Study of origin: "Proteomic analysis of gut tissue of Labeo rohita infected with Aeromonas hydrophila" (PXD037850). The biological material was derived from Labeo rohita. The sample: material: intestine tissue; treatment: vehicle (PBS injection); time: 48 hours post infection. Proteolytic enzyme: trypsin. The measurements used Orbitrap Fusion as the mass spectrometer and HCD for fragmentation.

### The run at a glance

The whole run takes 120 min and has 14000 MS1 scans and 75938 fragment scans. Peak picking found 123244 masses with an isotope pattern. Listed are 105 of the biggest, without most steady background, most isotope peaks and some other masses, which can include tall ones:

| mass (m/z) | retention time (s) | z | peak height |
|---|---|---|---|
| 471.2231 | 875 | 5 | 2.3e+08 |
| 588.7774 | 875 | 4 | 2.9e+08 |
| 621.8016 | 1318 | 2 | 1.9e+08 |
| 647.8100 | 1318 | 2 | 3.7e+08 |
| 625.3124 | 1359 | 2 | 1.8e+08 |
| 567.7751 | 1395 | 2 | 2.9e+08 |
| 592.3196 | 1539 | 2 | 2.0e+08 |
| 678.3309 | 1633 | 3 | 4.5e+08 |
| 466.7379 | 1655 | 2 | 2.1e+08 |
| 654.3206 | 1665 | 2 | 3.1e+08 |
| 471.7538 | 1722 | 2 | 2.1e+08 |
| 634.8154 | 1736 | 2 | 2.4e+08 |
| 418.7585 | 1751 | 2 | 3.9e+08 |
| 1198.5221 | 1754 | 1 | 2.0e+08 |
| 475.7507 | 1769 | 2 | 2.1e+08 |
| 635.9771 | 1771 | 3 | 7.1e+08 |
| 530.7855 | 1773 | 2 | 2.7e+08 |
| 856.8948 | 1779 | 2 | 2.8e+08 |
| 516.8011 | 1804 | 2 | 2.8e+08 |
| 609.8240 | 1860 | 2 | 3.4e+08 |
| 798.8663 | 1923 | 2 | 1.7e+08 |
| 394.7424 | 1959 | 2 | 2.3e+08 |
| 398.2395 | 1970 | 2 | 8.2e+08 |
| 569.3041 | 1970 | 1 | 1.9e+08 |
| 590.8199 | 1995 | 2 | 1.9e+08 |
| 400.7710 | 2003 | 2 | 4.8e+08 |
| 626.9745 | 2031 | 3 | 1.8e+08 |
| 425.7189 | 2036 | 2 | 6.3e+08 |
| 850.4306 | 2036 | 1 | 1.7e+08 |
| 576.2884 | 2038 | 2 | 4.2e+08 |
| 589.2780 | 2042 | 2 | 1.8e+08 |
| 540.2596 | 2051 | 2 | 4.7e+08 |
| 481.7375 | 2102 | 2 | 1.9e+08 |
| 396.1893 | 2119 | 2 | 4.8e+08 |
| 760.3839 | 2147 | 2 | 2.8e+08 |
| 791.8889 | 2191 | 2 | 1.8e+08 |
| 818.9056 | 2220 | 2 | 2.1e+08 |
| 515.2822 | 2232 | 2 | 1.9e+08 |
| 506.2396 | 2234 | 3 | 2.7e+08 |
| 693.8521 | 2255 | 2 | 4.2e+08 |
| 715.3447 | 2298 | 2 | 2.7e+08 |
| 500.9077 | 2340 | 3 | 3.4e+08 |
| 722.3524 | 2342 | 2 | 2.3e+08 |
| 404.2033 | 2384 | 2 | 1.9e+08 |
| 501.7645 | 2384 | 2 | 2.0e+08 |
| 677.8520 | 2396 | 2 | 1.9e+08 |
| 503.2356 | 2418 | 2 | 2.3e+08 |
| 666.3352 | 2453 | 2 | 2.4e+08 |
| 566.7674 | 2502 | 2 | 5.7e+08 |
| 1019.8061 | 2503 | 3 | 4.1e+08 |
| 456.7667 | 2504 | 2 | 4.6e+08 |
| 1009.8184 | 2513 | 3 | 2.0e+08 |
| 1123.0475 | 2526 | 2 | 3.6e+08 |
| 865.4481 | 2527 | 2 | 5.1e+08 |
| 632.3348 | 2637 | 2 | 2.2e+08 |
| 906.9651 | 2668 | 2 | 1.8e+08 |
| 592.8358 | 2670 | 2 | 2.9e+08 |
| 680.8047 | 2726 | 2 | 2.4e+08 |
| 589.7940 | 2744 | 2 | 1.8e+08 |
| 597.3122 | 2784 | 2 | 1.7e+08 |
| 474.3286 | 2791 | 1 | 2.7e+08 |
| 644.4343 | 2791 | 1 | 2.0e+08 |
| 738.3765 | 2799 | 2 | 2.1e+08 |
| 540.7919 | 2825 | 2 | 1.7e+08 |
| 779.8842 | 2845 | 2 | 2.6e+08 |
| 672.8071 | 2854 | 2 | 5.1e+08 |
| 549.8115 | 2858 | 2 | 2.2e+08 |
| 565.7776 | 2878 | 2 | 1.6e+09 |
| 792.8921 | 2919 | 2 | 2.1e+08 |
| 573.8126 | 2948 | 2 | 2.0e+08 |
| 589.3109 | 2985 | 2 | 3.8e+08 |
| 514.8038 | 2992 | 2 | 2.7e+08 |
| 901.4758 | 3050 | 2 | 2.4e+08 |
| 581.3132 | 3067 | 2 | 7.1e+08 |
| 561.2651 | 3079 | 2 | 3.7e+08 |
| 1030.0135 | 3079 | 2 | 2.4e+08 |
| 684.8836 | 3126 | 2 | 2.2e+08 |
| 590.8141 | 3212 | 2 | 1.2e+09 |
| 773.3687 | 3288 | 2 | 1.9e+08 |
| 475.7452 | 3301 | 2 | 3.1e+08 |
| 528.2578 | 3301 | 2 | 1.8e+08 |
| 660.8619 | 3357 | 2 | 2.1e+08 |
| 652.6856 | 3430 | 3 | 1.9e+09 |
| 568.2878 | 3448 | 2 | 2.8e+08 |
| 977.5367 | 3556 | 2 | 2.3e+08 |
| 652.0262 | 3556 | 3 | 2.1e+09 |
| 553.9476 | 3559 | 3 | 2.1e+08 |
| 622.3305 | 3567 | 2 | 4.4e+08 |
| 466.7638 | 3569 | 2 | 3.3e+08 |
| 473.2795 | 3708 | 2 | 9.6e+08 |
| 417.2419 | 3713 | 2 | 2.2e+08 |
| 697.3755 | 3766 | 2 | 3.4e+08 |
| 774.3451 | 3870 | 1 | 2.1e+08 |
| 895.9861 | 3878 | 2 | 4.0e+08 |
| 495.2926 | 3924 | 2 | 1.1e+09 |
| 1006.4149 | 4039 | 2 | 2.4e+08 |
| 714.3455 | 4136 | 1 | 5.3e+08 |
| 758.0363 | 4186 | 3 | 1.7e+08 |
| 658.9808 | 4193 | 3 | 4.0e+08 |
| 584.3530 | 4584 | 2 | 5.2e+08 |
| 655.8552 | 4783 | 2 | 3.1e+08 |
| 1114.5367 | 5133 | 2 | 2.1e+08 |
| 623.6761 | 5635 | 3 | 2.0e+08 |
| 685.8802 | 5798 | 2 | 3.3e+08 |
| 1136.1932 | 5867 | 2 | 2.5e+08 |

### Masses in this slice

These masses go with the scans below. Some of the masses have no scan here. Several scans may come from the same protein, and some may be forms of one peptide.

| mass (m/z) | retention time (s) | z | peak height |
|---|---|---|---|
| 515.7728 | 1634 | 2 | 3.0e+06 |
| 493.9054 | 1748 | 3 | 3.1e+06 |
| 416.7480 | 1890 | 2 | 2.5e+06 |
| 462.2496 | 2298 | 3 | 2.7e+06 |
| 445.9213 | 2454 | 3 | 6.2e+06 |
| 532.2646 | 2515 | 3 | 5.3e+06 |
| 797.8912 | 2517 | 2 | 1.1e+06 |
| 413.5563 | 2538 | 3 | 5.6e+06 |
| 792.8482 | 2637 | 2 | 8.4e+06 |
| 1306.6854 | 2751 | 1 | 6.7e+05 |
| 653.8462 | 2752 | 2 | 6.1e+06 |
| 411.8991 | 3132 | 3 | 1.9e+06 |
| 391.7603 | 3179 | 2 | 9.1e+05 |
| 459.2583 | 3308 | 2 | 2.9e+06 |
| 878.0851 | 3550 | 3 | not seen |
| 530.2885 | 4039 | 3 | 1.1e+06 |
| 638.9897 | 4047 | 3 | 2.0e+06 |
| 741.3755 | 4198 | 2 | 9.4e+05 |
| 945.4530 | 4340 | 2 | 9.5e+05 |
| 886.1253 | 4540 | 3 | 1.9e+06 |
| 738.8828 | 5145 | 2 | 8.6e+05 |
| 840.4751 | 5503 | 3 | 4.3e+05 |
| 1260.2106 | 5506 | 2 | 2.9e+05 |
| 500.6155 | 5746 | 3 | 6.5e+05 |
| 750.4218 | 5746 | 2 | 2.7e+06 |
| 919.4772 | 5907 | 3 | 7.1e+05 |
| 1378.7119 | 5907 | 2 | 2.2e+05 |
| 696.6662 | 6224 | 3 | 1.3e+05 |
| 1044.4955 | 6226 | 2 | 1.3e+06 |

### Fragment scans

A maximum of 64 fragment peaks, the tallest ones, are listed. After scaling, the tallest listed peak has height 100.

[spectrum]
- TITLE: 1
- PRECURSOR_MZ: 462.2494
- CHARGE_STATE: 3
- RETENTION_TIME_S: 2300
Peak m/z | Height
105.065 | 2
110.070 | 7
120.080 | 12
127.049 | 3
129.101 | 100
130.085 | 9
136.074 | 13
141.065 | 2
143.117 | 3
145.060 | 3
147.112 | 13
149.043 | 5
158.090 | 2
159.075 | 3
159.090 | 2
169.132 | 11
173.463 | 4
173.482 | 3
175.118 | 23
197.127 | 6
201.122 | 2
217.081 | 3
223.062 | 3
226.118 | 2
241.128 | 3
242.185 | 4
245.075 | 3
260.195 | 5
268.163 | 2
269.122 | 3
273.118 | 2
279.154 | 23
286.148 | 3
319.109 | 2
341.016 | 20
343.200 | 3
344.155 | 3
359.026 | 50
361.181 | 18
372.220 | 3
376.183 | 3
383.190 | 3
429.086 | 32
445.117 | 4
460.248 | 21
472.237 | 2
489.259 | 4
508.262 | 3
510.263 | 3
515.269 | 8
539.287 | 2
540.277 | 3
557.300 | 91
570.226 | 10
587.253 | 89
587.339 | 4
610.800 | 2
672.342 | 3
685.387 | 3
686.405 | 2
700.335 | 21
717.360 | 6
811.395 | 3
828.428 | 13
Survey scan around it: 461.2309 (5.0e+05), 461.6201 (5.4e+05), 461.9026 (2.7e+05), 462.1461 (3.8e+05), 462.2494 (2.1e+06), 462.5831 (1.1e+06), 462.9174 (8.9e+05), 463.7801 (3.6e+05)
Top hit: REWDLKPVADR
Assignment confidence: near certain
Alternative assignments: none
Assignments: 158.090 (y1-NH3); 159.090 (imm. W); 169.132 (PV-CO internal); 175.118 (y1); 197.127 (PV internal); 242.185 (LK internal); 268.163 (PVA internal); 269.122 (b2-NH3); 273.118 (y2-NH3); 279.154 (y5^2+); 286.148 (b2); 343.200 (y6^2+); 344.155 (y3-NH3); 361.181 (y3); 383.190 (PVAD internal); 460.248 (y4); 539.287 (y5-H2O); 540.277 (y5-NH3); 557.300 (y5); 570.226 (b4-NH3); 587.253 (b4); 672.342 (a5); 685.387 (y6); 700.335 (b5); 828.428 (b6)

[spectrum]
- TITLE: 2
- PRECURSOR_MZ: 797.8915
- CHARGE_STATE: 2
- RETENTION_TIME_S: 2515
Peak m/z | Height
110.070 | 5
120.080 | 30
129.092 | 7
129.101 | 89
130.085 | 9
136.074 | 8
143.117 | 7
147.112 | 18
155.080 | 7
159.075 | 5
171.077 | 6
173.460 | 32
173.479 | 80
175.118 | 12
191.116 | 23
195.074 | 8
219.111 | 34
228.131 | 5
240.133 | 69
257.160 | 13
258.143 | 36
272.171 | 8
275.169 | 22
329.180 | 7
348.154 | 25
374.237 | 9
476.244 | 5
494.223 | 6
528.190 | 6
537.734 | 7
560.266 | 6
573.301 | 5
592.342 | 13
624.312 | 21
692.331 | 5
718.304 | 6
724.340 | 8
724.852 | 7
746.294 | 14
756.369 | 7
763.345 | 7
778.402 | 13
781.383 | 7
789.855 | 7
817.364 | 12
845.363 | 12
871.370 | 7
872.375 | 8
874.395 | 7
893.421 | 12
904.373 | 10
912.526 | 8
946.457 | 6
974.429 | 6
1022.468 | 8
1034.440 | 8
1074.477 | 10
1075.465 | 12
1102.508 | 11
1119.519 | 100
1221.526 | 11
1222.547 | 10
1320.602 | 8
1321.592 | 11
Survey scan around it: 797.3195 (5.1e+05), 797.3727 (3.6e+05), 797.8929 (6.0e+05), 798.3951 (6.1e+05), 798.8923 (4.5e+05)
Top hit: FAEKPEDGEAFVQK
Assignment confidence: near certain
Alternative assignments: none
Assignments: 120.080 (imm. F); 129.101 (y1-H2O); 130.085 (y1-NH3); 147.112 (y1); 191.116 (a2); 219.111 (b2); 228.131 (VQ internal); 257.160 (y2-H2O); 258.143 (y2-NH3); 275.169 (y2); 329.180 (AEK internal); 348.154 (b3); 374.237 (y3); 476.244 (b4); 528.190 (PEDGE internal); 537.734 (b10^2+); 560.266 (y10^2+); 573.301 (b5); 592.342 (y5); 624.312 (y11^2+); 724.340 (y13^2+); 778.402 (y7); 817.364 (b7); 874.395 (b8); 893.421 (y8); 1022.468 (y9); 1074.477 (b10); 1102.508 (y10-NH3); 1119.519 (y10); 1221.526 (b11); 1320.602 (b12)

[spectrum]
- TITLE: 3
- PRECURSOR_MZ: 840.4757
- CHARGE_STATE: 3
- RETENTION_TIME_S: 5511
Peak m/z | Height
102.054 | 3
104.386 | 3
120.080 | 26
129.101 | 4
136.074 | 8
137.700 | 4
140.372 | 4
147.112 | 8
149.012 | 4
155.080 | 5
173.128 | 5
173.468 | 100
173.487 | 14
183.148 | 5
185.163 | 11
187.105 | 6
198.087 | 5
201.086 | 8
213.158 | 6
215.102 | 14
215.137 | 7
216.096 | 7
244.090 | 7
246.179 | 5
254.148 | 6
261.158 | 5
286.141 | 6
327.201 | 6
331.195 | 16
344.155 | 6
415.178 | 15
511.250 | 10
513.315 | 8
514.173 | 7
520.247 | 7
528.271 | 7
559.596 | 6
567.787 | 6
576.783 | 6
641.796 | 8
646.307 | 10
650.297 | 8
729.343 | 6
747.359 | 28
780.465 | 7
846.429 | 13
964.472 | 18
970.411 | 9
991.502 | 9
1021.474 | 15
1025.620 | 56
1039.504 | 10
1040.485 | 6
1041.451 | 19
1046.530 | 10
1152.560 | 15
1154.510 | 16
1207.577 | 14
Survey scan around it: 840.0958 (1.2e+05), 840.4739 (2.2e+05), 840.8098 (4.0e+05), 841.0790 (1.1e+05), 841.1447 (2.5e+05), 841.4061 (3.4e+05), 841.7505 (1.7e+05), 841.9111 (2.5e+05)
Top hit: IVNENPGEVSLVATAPLTNVALAVK
Assignment confidence: very likely
Alternative assignments: none
Assignments: 102.054 (imm. E); 129.101 (y1-H2O); 147.112 (y1); 185.163 (a2); 213.158 (b2); 246.179 (y2); 327.201 (b3); 513.315 (y10^2+); 650.297 (b6-NH3); 1021.474 (b10-H2O); 1025.620 (y10); 1039.504 (b10); 1152.560 (b11)

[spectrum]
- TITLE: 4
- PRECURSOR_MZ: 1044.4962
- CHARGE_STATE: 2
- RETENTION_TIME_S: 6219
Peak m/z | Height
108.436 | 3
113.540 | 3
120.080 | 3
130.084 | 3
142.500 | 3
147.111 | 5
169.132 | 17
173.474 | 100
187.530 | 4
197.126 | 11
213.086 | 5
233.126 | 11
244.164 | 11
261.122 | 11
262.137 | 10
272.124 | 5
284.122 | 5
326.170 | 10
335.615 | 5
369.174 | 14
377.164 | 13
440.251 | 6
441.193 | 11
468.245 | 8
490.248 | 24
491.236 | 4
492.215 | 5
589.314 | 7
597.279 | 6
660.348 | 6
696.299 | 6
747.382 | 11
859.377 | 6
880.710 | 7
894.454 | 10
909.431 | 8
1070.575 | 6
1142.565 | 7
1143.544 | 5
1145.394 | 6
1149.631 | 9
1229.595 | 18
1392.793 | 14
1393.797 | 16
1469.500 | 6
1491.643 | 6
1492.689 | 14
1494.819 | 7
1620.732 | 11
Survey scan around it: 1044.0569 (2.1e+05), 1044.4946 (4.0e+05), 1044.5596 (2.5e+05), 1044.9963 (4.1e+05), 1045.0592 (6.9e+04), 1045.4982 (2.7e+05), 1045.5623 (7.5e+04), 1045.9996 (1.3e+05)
Top hit: VGDPVEDFSTFFSAVIDDK
Assignment confidence: near certain
Alternative assignments: none
Assignments: 120.080 (imm. F); 130.084 (y1-NH3); 147.111 (y1); 262.137 (y2); 272.124 (b3); 326.170 (PVE internal); 369.174 (b4); 377.164 (y3); 440.251 (a5); 441.193 (DPVE internal); 468.245 (b5); 490.248 (y4); 589.314 (y5); 597.279 (b6); 660.348 (y6); 747.382 (y7); 859.377 (b8); 894.454 (y8); 1142.565 (y10); 1229.595 (y11); 1620.732 (y14)

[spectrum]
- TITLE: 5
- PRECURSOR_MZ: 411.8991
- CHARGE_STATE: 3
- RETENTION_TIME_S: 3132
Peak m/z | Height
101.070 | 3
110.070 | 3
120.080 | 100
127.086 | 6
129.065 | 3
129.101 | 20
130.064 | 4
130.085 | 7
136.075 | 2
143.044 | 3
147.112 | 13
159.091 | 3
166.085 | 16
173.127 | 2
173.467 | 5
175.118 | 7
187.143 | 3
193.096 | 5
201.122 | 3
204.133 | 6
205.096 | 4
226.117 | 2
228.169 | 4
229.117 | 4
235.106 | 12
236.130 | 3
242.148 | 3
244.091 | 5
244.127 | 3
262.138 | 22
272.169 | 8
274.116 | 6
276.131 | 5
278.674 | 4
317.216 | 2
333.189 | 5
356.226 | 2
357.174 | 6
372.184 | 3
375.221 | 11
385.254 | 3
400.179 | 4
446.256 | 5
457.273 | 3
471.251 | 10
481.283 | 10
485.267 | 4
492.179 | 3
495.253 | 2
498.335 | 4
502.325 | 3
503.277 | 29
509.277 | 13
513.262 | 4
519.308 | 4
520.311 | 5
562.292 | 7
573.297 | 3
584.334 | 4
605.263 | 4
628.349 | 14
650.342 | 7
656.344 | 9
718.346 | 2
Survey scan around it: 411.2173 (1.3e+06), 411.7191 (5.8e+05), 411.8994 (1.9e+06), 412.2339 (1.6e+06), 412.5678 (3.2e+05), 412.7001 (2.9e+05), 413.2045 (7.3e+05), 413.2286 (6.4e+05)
Top hit: VKQDLFGALDK
Assignment confidence: near certain
Alternative assignments: none
Assignments: 101.070 (imm. Q); 120.080 (imm. F); 129.065 (GA internal); 129.101 (y1-H2O); 130.085 (y1-NH3); 147.112 (y1); 201.122 (DL-CO internal); 205.096 (FG internal); 228.169 (b2); 229.117 (DL internal); 236.130 (b4^2+); 242.148 (GAL internal); 244.091 (QD internal); 244.127 (y2-H2O); 262.138 (y2); 276.131 (FGA internal); 356.226 (b3); 357.174 (QDL internal); 372.184 (KQD internal); 375.221 (y3); 446.256 (y4); 471.251 (b4); 485.267 (y5-H2O); 503.277 (y5); 584.334 (b5); 650.342 (y6)

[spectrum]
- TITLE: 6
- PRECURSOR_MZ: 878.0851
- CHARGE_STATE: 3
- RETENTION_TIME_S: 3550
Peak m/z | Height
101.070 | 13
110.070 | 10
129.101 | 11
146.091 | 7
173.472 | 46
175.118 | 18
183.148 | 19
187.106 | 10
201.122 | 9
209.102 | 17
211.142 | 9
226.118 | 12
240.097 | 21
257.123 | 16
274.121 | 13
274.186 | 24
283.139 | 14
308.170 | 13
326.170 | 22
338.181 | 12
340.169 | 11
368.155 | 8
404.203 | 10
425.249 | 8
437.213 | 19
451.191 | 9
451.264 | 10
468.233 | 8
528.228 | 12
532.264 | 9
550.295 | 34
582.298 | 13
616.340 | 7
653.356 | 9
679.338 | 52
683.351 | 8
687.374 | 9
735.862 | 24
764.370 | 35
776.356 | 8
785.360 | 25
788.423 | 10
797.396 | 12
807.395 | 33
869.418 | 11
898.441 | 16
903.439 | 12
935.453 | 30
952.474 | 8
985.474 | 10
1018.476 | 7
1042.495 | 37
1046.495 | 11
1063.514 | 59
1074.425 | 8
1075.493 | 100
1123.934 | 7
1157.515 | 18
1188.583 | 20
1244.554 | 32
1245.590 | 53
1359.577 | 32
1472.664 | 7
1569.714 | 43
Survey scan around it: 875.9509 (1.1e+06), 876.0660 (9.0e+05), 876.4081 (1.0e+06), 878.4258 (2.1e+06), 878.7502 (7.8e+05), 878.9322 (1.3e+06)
Top hit: HAVELEQQQPLDSDGSTNTMLYR
Assignment confidence: near certain
Alternative assignments: none
Assignments: 101.070 (imm. Q); 110.070 (imm. H); 175.118 (y1); 183.148 (PL-CO internal); 209.102 (b2); 211.142 (PL internal); 226.118 (QP internal); 257.123 (QQ internal); 308.170 (b3); 326.170 (PLD internal); 338.181 (y2); 340.169 (b6^2+); 404.203 (b7^2+); 437.213 (b4); 451.264 (y3); 468.233 (b8^2+); 528.228 (PLDSD internal); 532.264 (b9^2+); 550.295 (b5); 679.338 (b6); 683.351 (y5); 776.356 (y14-H2O^2+); 785.360 (y14^2+); 797.396 (y6); 807.395 (b7); 898.441 (y7); 935.453 (b8); 985.474 (y8); 1042.495 (y9); 1046.495 (b9-NH3); 1063.514 (b9); 1157.515 (y10); 1244.554 (y11); 1359.577 (y12); 1472.664 (y13); 1569.714 (y14)
Likely co-fragmented peptide: VEGPQGIGDDTALNDVR, 2+, precursor 878.43. Ions: 274.186 (y2); 616.340 (y5); 687.374 (y6); 788.423 (y7); 1018.476 (y9); 1075.493 (y10); 1188.583 (y11)

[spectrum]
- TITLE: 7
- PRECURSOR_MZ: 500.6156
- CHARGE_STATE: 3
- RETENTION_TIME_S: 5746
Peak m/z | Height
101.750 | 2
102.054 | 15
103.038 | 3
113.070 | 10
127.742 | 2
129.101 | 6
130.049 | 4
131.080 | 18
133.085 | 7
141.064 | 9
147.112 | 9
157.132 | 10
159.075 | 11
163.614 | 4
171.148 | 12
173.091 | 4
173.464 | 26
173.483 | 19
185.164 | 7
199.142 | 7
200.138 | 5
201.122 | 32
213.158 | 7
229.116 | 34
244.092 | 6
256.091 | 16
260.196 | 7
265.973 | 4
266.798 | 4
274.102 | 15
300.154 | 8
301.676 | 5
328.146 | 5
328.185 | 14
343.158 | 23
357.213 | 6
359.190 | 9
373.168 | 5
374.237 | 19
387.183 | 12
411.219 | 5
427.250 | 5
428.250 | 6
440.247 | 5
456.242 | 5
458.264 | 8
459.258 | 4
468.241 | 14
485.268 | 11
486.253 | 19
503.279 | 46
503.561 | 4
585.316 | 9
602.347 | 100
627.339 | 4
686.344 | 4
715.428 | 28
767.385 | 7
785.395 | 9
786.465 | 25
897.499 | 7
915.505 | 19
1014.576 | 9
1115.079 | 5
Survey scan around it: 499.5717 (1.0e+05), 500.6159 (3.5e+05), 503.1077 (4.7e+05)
Top hit: GTDLVVEAIVENLK
Assignment confidence: near certain
Alternative assignments: none
Assignments: 102.054 (imm. E); 129.101 (y1-H2O); 131.080 (a2); 141.064 (b2-H2O); 147.112 (y1); 159.075 (b2); 171.148 (VV-CO internal); 185.164 (LV-CO internal); 199.142 (VV internal); 201.122 (DL-CO internal); 213.158 (LV internal); 229.116 (DL internal); 244.092 (EN internal); 256.091 (b3-H2O); 260.196 (y2); 274.102 (b3); 300.154 (VEA internal); 301.676 (y5^2+); 328.185 (DLV internal); 343.158 (VEN internal); 357.213 (y3-NH3); 359.190 (a4); 374.237 (y3); 387.183 (b4); 427.250 (DLVV internal); 456.242 (IVEN internal); 468.241 (b5-H2O); 485.268 (y4-H2O); 486.253 (b5); 503.279 (y4); 585.316 (b6); 602.347 (y5); 715.428 (y6); 767.385 (b8-H2O); 785.395 (b8); 786.465 (y7); 897.499 (y8-H2O); 915.505 (y8); 1014.576 (y9)

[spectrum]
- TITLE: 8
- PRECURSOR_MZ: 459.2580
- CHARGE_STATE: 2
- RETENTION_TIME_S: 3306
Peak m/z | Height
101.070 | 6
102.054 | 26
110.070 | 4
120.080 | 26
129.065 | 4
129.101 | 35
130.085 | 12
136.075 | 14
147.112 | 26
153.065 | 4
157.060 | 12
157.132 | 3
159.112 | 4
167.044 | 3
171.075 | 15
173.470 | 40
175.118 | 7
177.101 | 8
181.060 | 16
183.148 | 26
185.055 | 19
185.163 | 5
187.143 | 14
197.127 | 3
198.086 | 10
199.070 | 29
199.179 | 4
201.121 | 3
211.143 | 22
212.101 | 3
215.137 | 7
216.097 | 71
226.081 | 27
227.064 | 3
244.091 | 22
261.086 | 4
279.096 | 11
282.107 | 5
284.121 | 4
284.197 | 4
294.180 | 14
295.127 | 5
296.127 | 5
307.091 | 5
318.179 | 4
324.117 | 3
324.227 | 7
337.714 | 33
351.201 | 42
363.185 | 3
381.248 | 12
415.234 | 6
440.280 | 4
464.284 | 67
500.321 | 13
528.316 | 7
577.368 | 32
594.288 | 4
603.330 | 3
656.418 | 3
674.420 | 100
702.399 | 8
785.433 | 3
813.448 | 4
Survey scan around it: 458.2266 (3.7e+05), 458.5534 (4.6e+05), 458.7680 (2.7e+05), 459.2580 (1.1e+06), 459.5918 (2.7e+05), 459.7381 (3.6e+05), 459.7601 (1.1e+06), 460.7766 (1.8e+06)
Top hit: NEPILGFK
Assignment confidence: near certain
Alternative assignments: none
Assignments: 102.054 (imm. E); 120.080 (imm. F); 129.101 (y1-H2O); 130.085 (y1-NH3); 147.112 (y1); 183.148 (PI-CO internal); 211.143 (PI internal); 216.097 (a2); 226.081 (b2-H2O); 227.064 (b2-NH3); 244.091 (b2); 284.197 (ILG internal); 294.180 (y2); 318.179 (LGF internal); 324.117 (b3-NH3); 324.227 (PIL internal); 337.714 (y6^2+); 351.201 (y3); 381.248 (PILG internal); 464.284 (y4); 528.316 (PILGF internal); 577.368 (y5); 674.420 (y6)

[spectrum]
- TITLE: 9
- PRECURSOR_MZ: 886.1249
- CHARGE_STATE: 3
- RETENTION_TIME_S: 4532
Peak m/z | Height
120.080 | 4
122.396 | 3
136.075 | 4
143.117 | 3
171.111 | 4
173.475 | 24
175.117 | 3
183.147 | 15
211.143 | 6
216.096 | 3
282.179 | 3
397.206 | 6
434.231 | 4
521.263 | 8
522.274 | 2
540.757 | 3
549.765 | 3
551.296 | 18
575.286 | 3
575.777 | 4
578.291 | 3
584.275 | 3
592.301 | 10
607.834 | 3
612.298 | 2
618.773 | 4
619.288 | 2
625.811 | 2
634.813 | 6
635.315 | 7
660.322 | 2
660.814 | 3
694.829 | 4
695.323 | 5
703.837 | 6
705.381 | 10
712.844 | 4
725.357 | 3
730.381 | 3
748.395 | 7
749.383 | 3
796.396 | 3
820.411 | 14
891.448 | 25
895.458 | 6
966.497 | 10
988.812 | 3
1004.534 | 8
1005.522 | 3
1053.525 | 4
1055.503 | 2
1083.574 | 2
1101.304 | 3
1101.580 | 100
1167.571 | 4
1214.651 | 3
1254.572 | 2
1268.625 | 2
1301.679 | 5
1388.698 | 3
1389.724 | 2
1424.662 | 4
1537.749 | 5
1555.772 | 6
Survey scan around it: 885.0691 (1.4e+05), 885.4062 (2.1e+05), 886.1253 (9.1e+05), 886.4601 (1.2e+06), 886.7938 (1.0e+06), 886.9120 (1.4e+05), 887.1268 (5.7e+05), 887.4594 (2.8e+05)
Top hit: VAPEHTIFASNTSSLPIADIASSTAR
Assignment confidence: near certain
Alternative assignments: none
Assignments: 120.080 (imm. F); 143.117 (a2); 171.111 (b2); 175.117 (y1); 183.147 (LP-CO internal); 211.143 (LP internal); 216.096 (NT internal); 282.179 (PIA internal); 397.206 (b4); 434.231 (y4); 521.263 (y5); 551.296 (y11^2+); 575.777 (b11-NH3^2+); 578.291 (PEHTI internal); 592.301 (y6); 607.834 (y12^2+); 625.811 (b12-H2O^2+); 634.813 (b12^2+); 635.315 (b6); 705.381 (y7); 712.844 (b14-H2O^2+); 725.357 (PEHTIF internal); 730.381 (b7-H2O); 748.395 (b7); 820.411 (y8); 891.448 (y9); 895.458 (b8); 966.497 (b9); 1004.534 (y10); 1053.525 (b10); 1083.574 (y11-H2O); 1101.580 (y11); 1167.571 (b11); 1214.651 (y12); 1268.625 (b12); 1301.679 (y13); 1424.662 (b14-H2O); 1537.749 (b15-H2O); 1555.772 (b15)

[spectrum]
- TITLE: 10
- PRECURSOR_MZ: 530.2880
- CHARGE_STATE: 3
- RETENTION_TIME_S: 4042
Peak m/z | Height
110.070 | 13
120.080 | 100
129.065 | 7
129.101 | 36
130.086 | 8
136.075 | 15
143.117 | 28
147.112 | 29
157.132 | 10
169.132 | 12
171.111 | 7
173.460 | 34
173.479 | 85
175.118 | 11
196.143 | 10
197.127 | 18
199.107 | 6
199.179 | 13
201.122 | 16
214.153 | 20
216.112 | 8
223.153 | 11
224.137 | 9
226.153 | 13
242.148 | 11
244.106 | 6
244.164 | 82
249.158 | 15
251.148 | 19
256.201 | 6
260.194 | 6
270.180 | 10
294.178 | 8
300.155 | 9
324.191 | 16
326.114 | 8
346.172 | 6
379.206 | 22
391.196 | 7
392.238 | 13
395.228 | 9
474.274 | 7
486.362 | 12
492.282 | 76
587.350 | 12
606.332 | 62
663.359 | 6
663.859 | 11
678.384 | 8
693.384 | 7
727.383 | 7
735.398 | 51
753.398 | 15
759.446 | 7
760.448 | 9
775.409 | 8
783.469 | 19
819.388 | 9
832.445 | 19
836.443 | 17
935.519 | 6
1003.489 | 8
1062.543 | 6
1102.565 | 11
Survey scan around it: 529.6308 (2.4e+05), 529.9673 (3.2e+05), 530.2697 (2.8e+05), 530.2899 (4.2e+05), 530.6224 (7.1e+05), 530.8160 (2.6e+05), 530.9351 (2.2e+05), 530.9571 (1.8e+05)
Top hit: HLAGINFTGSVPTFK
Assignment confidence: near certain
Alternative assignments: none
Assignments: 110.070 (imm. H); 120.080 (imm. F); 129.101 (y1-H2O); 130.086 (y1-NH3); 147.112 (y1); 223.153 (a2); 242.148 (LAG internal); 251.148 (b2); 294.178 (y2); 346.172 (PTF internal); 379.206 (b4); 395.228 (y3); 474.274 (b5-H2O); 492.282 (y4); 606.332 (b6); 735.398 (y7); 753.398 (b7); 836.443 (y8)

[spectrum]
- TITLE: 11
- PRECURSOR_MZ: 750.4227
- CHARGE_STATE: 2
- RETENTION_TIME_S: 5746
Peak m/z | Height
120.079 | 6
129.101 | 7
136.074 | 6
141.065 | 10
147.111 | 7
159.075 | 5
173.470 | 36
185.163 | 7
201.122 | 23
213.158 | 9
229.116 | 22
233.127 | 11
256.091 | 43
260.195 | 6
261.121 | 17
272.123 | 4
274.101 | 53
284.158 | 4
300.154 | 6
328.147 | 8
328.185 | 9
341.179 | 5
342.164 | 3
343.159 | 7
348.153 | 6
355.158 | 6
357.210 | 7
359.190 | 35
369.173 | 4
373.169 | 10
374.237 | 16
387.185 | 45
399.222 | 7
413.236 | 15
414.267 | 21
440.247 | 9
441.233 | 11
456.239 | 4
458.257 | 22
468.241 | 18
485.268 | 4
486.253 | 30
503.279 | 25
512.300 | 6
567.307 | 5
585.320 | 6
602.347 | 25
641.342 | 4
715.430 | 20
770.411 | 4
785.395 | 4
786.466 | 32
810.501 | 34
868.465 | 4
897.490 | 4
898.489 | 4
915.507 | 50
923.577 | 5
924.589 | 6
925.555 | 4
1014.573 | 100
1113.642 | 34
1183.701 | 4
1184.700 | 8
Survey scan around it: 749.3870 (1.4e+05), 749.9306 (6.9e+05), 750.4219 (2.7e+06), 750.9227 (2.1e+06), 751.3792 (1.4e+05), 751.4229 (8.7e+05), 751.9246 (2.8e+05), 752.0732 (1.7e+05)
Same neutral mass as scan 7, at another charge and at about the same time. The peaks in common include that scan's y2, y3, y4, y5, y6, y7, y8 and y9.
Top hit: GTDLVVEAIVENLK
Assignment confidence: near certain
Alternative assignments: none
Assignments: 129.101 (y1-H2O); 141.065 (b2-H2O); 147.111 (y1); 159.075 (b2); 185.163 (LV-CO internal); 201.122 (DL-CO internal); 213.158 (LV internal); 229.116 (DL internal); 256.091 (b3-H2O); 260.195 (y2); 274.101 (b3); 300.154 (VEA internal); 328.185 (DLV internal); 343.159 (VEN internal); 357.210 (y3-NH3); 359.190 (a4); 369.173 (b4-H2O); 374.237 (y3); 387.185 (b4); 399.222 (VVEA internal); 413.236 (VEAI internal); 456.239 (IVEN internal); 458.257 (y8^2+); 468.241 (b5-H2O); 485.268 (y4-H2O); 486.253 (b5); 503.279 (y4); 567.307 (b6-H2O); 585.320 (b6); 602.347 (y5); 715.430 (y6); 785.395 (b8); 786.466 (y7); 897.490 (y8-H2O); 898.489 (b9); 915.507 (y8); 1014.573 (y9); 1113.642 (y10)

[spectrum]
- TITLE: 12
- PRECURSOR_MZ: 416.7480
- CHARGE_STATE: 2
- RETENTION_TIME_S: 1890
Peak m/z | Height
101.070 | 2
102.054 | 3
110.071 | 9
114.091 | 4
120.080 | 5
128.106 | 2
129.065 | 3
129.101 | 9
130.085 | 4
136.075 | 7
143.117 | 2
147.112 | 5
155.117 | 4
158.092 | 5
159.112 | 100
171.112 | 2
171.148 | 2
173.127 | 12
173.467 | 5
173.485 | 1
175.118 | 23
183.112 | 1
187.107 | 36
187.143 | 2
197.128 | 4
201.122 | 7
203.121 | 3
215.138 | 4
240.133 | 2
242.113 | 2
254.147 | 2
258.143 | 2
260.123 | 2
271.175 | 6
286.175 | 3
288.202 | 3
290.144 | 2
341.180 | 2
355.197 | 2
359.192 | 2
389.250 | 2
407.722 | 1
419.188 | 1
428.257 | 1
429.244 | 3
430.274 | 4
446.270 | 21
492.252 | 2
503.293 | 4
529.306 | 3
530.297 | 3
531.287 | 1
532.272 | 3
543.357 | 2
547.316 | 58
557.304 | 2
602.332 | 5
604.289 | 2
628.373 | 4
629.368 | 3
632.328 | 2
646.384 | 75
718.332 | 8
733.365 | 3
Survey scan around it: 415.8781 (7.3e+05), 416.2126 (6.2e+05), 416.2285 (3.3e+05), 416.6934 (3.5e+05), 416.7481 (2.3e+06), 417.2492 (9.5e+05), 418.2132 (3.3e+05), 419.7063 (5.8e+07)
Top hit: SVVTGTIR
Assignment confidence: near certain
Alternative assignments: none
Assignments: 158.092 (y1-NH3); 159.112 (a2); 173.127 (VT-CO internal); 175.118 (y1); 183.112 (VT-H2O internal); 187.107 (b2); 187.143 (TI-CO internal); 197.128 (TI-H2O internal); 201.122 (VT internal); 215.138 (TI internal); 240.133 (VTG-H2O internal); 242.113 (TGT-H2O internal); 258.143 (VTG internal); 260.123 (TGT internal); 271.175 (y2-NH3); 286.175 (b3); 288.202 (y2); 359.192 (VTGT internal); 389.250 (y3); 428.257 (y4-H2O); 429.244 (y4-NH3); 446.270 (y4); 529.306 (y5-H2O); 547.316 (y5); 628.373 (y6-H2O); 646.384 (y6)

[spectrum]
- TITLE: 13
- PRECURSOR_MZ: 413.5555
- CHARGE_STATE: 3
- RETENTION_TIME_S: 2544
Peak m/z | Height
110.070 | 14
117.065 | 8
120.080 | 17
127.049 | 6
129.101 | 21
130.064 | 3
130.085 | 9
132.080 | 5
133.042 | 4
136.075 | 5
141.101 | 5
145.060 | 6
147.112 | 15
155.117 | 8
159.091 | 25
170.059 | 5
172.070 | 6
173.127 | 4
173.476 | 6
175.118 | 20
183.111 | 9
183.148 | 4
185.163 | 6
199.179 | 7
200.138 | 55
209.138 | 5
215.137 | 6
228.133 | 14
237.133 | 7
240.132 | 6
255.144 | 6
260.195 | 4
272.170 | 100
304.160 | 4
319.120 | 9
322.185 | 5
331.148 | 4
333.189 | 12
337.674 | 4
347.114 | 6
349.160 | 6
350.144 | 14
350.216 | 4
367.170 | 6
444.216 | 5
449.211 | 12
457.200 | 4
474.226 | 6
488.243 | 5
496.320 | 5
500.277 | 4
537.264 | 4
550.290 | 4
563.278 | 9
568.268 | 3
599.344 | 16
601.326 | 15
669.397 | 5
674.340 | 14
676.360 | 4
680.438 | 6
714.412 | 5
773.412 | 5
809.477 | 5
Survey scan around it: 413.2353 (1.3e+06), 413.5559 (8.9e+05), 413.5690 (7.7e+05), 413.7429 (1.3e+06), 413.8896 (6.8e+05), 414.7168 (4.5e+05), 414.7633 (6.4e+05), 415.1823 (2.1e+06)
Top hit: QTHVPLTEWK
Assignment confidence: very likely
Alternative assignments: none
Assignments: 110.070 (imm. H); 129.101 (y1-H2O); 130.085 (y1-NH3); 147.112 (y1); 159.091 (imm. W); 333.189 (y2); 349.160 (b3-H2O); 350.144 (b3-NH3); 367.170 (b3); 444.216 (y3-H2O); 449.211 (b4-NH3); 563.278 (y4); 676.360 (y5); 773.412 (y6)

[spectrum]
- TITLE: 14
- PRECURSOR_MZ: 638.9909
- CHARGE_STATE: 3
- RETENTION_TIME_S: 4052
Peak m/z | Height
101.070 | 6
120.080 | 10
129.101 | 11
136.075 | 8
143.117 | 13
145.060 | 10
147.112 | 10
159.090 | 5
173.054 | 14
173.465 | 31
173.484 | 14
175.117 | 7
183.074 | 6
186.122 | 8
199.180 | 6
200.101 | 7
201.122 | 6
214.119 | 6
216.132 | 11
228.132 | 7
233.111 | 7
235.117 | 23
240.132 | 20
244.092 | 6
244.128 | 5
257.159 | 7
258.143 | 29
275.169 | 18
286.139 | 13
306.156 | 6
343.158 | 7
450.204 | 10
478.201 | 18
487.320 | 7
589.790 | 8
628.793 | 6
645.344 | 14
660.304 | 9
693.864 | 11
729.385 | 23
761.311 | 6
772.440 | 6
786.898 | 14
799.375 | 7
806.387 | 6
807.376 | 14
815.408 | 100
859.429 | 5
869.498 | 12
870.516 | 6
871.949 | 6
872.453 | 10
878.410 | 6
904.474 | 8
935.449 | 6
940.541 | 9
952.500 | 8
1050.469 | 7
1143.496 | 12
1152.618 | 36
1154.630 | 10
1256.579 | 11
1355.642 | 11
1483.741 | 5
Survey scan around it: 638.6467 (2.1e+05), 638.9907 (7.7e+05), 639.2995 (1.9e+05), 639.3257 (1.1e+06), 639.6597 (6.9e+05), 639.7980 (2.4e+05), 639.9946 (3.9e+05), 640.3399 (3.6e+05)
Top hit: DGLGDAPHPDAPGLDLVQK
Assignment confidence: near certain
Alternative assignments: none
Assignments: 101.070 (imm. Q); 129.101 (y1-H2O); 145.060 (a2); 147.112 (y1); 173.054 (b2); 228.132 (VQ internal); 235.117 (PH internal); 244.092 (GDA internal); 257.159 (y2-H2O); 258.143 (a3); 275.169 (y2); 286.139 (b3); 306.156 (APH internal); 343.158 (b4); 487.320 (y4); 645.344 (y12^2+); 693.864 (y13^2+); 729.385 (y14^2+); 786.898 (y15^2+); 815.408 (y16^2+); 869.498 (y8); 871.949 (y17^2+); 872.453 (y17^2+ M+1); 940.541 (y9); 1143.496 (b12); 1152.618 (y11)

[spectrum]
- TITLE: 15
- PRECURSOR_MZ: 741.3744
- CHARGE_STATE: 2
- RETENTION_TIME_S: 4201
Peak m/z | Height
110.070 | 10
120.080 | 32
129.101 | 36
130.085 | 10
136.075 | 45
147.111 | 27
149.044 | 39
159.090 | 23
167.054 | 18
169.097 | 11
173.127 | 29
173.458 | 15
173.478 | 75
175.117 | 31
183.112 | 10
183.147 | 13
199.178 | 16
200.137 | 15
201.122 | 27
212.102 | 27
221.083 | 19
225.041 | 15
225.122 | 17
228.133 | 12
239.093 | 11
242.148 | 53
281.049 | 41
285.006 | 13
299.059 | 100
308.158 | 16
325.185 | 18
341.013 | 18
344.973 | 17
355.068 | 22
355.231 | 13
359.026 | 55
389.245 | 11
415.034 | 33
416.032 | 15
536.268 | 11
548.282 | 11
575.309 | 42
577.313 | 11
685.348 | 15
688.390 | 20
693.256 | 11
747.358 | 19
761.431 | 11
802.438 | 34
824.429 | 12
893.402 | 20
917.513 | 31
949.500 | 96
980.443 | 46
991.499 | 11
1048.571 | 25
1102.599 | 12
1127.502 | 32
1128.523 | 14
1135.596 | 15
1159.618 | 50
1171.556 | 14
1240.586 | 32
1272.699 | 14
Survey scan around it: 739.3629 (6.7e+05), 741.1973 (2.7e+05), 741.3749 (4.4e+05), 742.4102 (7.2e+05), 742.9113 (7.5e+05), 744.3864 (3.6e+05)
Top hit: LQLFSSSVDC[Carbamidomethyl]GIR
Assignment confidence: very likely
Alternative assignments: GSSNSVFNLGEITR as its M+1 isotope [long shot]
Assignments for the first candidate: 120.080 (imm. F); 175.117 (y1); 225.122 (b2-NH3); 242.148 (b2); 355.231 (b3); 893.402 (y8); 980.443 (y9); 1127.502 (y10); 1240.586 (y11)

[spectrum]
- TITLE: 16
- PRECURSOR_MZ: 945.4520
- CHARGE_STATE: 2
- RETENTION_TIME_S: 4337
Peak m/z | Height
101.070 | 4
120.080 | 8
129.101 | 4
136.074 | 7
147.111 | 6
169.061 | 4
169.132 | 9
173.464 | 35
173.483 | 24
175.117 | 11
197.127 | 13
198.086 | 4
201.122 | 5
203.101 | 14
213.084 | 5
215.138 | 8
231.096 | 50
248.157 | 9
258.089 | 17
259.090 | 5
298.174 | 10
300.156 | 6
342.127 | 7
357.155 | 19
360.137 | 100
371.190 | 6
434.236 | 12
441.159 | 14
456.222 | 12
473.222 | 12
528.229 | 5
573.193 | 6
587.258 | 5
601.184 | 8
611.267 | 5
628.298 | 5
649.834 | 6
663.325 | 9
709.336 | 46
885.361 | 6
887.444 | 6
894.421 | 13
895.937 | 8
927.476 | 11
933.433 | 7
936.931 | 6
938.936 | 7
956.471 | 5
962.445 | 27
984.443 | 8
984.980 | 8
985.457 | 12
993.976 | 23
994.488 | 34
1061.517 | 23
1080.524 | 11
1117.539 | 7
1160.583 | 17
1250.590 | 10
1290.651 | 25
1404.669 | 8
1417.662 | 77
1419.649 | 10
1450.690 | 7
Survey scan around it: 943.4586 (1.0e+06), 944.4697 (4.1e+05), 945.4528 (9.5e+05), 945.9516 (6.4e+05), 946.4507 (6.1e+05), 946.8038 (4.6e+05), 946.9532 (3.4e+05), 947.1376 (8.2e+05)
Top hit: TEEIPC[Carbamidomethyl]VVGNEEVWTK
Assignment confidence: near certain
Alternative assignments: none
Assignments: 129.101 (y1-H2O); 147.111 (y1); 203.101 (a2); 213.084 (b2-H2O); 231.096 (b2); 248.157 (y2); 258.089 (PC[Carbamidomethyl] internal); 259.090 (EE internal); 342.127 (b3-H2O); 357.155 (PC[Carbamidomethyl]V internal); 360.137 (b3); 434.236 (y3); 456.222 (PC[Carbamidomethyl]VV internal); 473.222 (b4); 709.336 (y12^2+); 936.931 (precursor-NH3^2+); 962.445 (y8); 985.457 (b9); 1061.517 (y9); 1160.583 (y10); 1417.662 (y12)

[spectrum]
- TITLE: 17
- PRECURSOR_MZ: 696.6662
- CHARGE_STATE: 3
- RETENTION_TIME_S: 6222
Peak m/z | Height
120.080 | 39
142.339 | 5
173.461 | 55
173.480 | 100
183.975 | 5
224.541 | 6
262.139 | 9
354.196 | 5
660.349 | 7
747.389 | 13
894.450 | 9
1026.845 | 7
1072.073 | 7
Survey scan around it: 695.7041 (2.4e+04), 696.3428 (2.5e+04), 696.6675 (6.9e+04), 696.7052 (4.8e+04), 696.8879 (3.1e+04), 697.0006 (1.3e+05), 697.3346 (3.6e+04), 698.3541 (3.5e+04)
The same neutral mass as scan 4, in a different charge state and at about the same time. Shared peaks include that scan's y2, y6, y7 and y8.
Top hit: VGDPVEDFSTFFSAVIDDK
Assignment confidence: toss-up
Alternative assignments: none
Assignments: 120.080 (imm. F); 262.139 (y2); 660.349 (y6); 747.389 (y7); 894.450 (y8)

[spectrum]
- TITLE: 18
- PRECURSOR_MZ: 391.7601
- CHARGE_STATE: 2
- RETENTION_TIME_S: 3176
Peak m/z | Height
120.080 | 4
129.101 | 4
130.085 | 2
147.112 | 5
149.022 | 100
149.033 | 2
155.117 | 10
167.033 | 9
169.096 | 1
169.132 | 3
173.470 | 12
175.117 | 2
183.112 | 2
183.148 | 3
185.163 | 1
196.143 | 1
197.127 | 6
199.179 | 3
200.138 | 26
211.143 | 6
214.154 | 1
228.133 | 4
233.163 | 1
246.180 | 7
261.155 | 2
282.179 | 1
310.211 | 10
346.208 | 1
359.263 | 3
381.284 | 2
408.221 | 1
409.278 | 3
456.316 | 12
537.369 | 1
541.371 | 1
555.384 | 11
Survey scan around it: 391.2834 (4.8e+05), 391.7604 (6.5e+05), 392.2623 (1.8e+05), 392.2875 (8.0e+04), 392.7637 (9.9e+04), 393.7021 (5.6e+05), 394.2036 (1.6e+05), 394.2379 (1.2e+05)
Top hit: INVPLVK
Assignment confidence: toss-up
Alternative assignments: QVVPLVK [toss-up]
Assignments for the first candidate: 129.101 (y1-H2O); 130.085 (y1-NH3); 147.112 (y1); 200.138 (a2); 228.133 (b2); 246.180 (y2); 310.211 (VPL internal); 359.263 (y3); 409.278 (VPLV internal); 456.316 (y4); 555.384 (y5)

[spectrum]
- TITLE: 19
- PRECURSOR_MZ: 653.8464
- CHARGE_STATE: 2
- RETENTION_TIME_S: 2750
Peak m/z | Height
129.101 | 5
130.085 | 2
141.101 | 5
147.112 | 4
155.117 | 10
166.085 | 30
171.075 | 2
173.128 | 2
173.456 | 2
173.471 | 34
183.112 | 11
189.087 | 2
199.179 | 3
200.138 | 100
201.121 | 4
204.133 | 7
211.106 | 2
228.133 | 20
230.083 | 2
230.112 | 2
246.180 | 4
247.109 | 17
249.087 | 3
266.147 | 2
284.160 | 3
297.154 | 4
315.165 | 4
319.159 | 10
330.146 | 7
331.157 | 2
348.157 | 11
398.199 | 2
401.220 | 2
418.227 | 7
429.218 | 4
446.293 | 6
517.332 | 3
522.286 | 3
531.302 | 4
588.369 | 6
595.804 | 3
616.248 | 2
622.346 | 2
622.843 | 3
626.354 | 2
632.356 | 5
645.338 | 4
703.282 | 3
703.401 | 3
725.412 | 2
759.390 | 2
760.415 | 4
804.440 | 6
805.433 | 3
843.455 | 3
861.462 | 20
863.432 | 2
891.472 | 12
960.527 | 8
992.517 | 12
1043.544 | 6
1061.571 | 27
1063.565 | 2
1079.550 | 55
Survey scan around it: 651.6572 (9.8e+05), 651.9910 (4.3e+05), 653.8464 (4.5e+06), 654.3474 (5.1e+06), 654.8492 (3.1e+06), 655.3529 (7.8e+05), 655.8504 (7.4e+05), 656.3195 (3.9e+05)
Top hit: NISTSTDAASIVK
Assignment confidence: near certain
Alternative assignments: none
Assignments: 129.101 (y1-H2O); 130.085 (y1-NH3); 147.112 (y1); 171.075 (ST-H2O internal); 173.128 (IS-CO internal); 183.112 (IS-H2O internal); 189.087 (ST internal); 200.138 (a2); 201.121 (IS internal); 211.106 (b2-NH3); 228.133 (b2); 230.112 (AAS internal); 246.180 (y2); 297.154 (b3-H2O); 315.165 (b3); 398.199 (b4-H2O); 446.293 (y4); 517.332 (y5); 588.369 (y6); 703.401 (y7); 804.440 (y8); 891.472 (y9); 992.517 (y10); 1079.550 (y11)
Likely co-fragmented peptide: VM[Oxidation]TVTQTLVDGK, 2+, precursor 654.35. Ions: 204.133 (y2); 247.109 (b2); 319.159 (y3); 348.157 (b3); 418.227 (y4); 632.356 (y6); 760.415 (y7); 861.462 (y8); 960.527 (y9); 1061.571 (y10)

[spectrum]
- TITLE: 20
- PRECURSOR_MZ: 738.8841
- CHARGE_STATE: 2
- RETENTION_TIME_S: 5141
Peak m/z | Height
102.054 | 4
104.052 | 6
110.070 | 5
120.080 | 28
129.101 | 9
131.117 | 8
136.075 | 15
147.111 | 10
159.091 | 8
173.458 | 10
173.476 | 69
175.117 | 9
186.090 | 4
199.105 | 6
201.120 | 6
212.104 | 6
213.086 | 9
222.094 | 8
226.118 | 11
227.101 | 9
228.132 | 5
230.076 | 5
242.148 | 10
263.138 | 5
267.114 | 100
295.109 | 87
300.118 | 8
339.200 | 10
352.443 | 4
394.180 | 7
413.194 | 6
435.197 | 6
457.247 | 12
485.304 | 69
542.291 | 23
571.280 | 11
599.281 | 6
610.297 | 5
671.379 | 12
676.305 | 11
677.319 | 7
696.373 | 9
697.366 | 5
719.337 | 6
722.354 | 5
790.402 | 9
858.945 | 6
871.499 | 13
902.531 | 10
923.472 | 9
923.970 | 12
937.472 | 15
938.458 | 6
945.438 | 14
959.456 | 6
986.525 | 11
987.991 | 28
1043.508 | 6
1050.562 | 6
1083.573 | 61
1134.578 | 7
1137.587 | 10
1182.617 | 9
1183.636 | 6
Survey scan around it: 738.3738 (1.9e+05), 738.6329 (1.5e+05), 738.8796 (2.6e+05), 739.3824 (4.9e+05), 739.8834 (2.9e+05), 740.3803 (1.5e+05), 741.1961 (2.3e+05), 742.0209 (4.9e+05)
Top hit: MYVPDSLWPQIK
Assignment confidence: near certain
Alternative assignments: none
Assignments: 104.052 (imm. M); 129.101 (y1-H2O); 136.075 (imm. Y); 147.111 (y1); 159.091 (imm. W); 201.120 (SL internal); 213.086 (PD internal); 226.118 (PQ internal); 242.148 (QI internal); 263.138 (YV internal); 267.114 (a2); 295.109 (b2); 300.118 (PDS internal); 339.200 (PQI internal); 394.180 (b3); 485.304 (y4); 542.291 (y9^2+); 599.281 (PDSLW internal); 671.379 (y5); 871.499 (y7); 986.525 (y8); 1083.573 (y9)

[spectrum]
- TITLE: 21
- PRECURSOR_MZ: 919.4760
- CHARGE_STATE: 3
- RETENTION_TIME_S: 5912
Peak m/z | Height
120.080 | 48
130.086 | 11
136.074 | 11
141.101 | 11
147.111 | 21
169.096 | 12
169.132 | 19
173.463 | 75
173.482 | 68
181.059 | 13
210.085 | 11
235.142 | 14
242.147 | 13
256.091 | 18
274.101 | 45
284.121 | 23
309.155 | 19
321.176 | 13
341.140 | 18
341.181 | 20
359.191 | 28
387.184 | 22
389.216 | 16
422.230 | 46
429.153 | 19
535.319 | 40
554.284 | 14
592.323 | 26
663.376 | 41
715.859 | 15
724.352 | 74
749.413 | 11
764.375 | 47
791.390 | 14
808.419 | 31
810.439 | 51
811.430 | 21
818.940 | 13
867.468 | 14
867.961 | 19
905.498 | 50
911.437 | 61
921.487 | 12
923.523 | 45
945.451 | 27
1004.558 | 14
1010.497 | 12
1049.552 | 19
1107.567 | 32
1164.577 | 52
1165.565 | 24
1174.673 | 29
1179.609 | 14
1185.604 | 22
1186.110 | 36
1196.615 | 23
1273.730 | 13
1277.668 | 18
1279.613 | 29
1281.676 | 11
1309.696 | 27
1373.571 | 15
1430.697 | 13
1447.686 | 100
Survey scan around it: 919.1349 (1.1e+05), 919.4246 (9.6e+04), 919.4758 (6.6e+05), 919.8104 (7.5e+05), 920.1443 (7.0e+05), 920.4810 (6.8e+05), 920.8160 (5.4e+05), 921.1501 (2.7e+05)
Top hit: ESGLPPNIIQFLPADGPVFGDAVTSSK
Assignment confidence: near certain
Alternative assignments: none
Assignments: 120.080 (imm. F); 130.086 (y1-NH3); 141.101 (PA-CO internal); 147.111 (y1); 169.096 (PA internal); 242.147 (IQ internal); 256.091 (b3-H2O); 274.101 (b3); 284.121 (PAD internal); 309.155 (PPN internal); 321.176 (y3); 341.140 (PADG internal); 359.191 (a4); 387.184 (b4); 389.216 (IQF internal); 422.230 (y4); 535.319 (PPNII internal); 554.284 (y11^2+); 592.323 (y6); 663.376 (PPNIIQ internal); 724.352 (y15^2+); 764.375 (y8); 791.390 (b8-NH3); 808.419 (b8); 911.437 (y9); 921.487 (b9); 1010.497 (y10); 1049.552 (b10); 1107.567 (y11); 1164.577 (y12); 1179.609 (b11-NH3); 1185.604 (y23^2+); 1186.110 (y23^2+ M+1); 1196.615 (b11); 1279.613 (y13); 1309.696 (b12); 1430.697 (y15-NH3); 1447.686 (y15)

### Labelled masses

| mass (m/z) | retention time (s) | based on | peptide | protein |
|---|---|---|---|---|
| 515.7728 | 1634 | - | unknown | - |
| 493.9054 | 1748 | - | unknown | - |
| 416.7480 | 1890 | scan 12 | SVVTGTIR | Multifunctional fusion protein (A0ABQ8M9U9) |
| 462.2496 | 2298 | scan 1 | REWDLKPVADR | Multifunctional fusion protein (A0ABQ8M9U9) |
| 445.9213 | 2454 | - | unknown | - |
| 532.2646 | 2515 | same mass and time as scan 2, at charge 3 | FAEKPEDGEAFVQK | Cytochrome P450 2U1 (A0A498LQX9) |
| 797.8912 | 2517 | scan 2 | FAEKPEDGEAFVQK | Cytochrome P450 2U1 (A0A498LQX9) |
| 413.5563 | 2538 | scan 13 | QTHVPLTEWK | Multifunctional fusion protein (A0ABQ8M9U9) |
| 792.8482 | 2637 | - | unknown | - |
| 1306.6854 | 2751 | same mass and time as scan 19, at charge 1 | NISTSTDAASIVK | Cytochrome P450 2U1 (A0A498LQX9) |
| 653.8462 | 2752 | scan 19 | NISTSTDAASIVK | Cytochrome P450 2U1 (A0A498LQX9) |
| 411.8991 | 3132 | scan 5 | VKQDLFGALDK | Cytochrome P450 2U1 (A0A498LQX9) |
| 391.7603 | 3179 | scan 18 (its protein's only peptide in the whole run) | INVPLVK (uncertain) | ATP-binding cassette sub-family A member 1-like isoform X1 (A0A498P555), if the peptide is right (rests on one peptide) |
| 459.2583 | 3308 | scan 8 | NEPILGFK | Multifunctional fusion protein (A0ABQ8M9U9) |
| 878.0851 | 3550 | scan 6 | HAVELEQQQPLDSDGSTNTMLYR | Multifunctional fusion protein (A0ABQ8M9U9) |
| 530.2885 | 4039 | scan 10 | HLAGINFTGSVPTFK | Multifunctional fusion protein (A0ABQ8M9U9) |
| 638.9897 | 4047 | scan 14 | DGLGDAPHPDAPGLDLVQK | Inosine-uridine preferring nucleoside hydrolase-like protein (A0A498NDR9) |
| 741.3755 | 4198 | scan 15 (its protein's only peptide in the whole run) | LQLFSSSVDC[Carbamidomethyl]GIR | Transducin beta 3 (A0A498MSB9) (rests on one peptide) |
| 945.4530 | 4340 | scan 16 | TEEIPC[Carbamidomethyl]VVGNEEVWTK | Multifunctional fusion protein (A0ABQ8M9U9) |
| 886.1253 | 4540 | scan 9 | VAPEHTIFASNTSSLPIADIASSTAR | Cytochrome P450 2U1 (A0A498LQX9) |
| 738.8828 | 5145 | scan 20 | MYVPDSLWPQIK | Multifunctional fusion protein (A0ABQ8M9U9) |
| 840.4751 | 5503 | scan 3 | IVNENPGEVSLVATAPLTNVALAVK | Inosine-uridine preferring nucleoside hydrolase-like protein (A0A498NDR9) |
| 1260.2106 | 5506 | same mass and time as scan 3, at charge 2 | IVNENPGEVSLVATAPLTNVALAVK | Inosine-uridine preferring nucleoside hydrolase-like protein (A0A498NDR9) |
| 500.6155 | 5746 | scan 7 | GTDLVVEAIVENLK | Cytochrome P450 2U1 (A0A498LQX9) |
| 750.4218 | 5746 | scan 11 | GTDLVVEAIVENLK | Cytochrome P450 2U1 (A0A498LQX9) |
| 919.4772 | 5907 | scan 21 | ESGLPPNIIQFLPADGPVFGDAVTSSK | Multifunctional fusion protein (A0ABQ8M9U9) |
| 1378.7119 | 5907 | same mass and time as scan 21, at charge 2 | ESGLPPNIIQFLPADGPVFGDAVTSSK | Multifunctional fusion protein (A0ABQ8M9U9) |
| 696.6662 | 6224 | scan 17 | VGDPVEDFSTFFSAVIDDK (uncertain) | Multifunctional fusion protein (A0ABQ8M9U9), if the peptide is right |
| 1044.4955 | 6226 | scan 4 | VGDPVEDFSTFFSAVIDDK | Multifunctional fusion protein (A0ABQ8M9U9) |

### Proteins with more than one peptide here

- Scans 1, 4, 6, 8, 10, 12, 13, 16, 20 and 21: 10 peptides of Multifunctional fusion protein (H4Q32_023163, A0ABQ8M9U9). These scans cover residues 80-87, 107-122, 160-170, 222-244, 297-338, 377-384, 400-411, 423-441 and 595-604 of its 609 residues. Scan 17 may belong here too.
- Scans 2, 5, 7, 9, 11 and 19: 5 peptides of Cytochrome P450 2U1 (ROHU_011266, A0A498LQX9). These scans cover residues 562-575 and 579-642 of its 794 residues.
- Scans 3 and 14: 2 peptides of Inosine-uridine preferring nucleoside hydrolase-like protein (ROHU_019530, A0A498NDR9). These scans cover residues 84-102 and 112-136 of its 384 residues.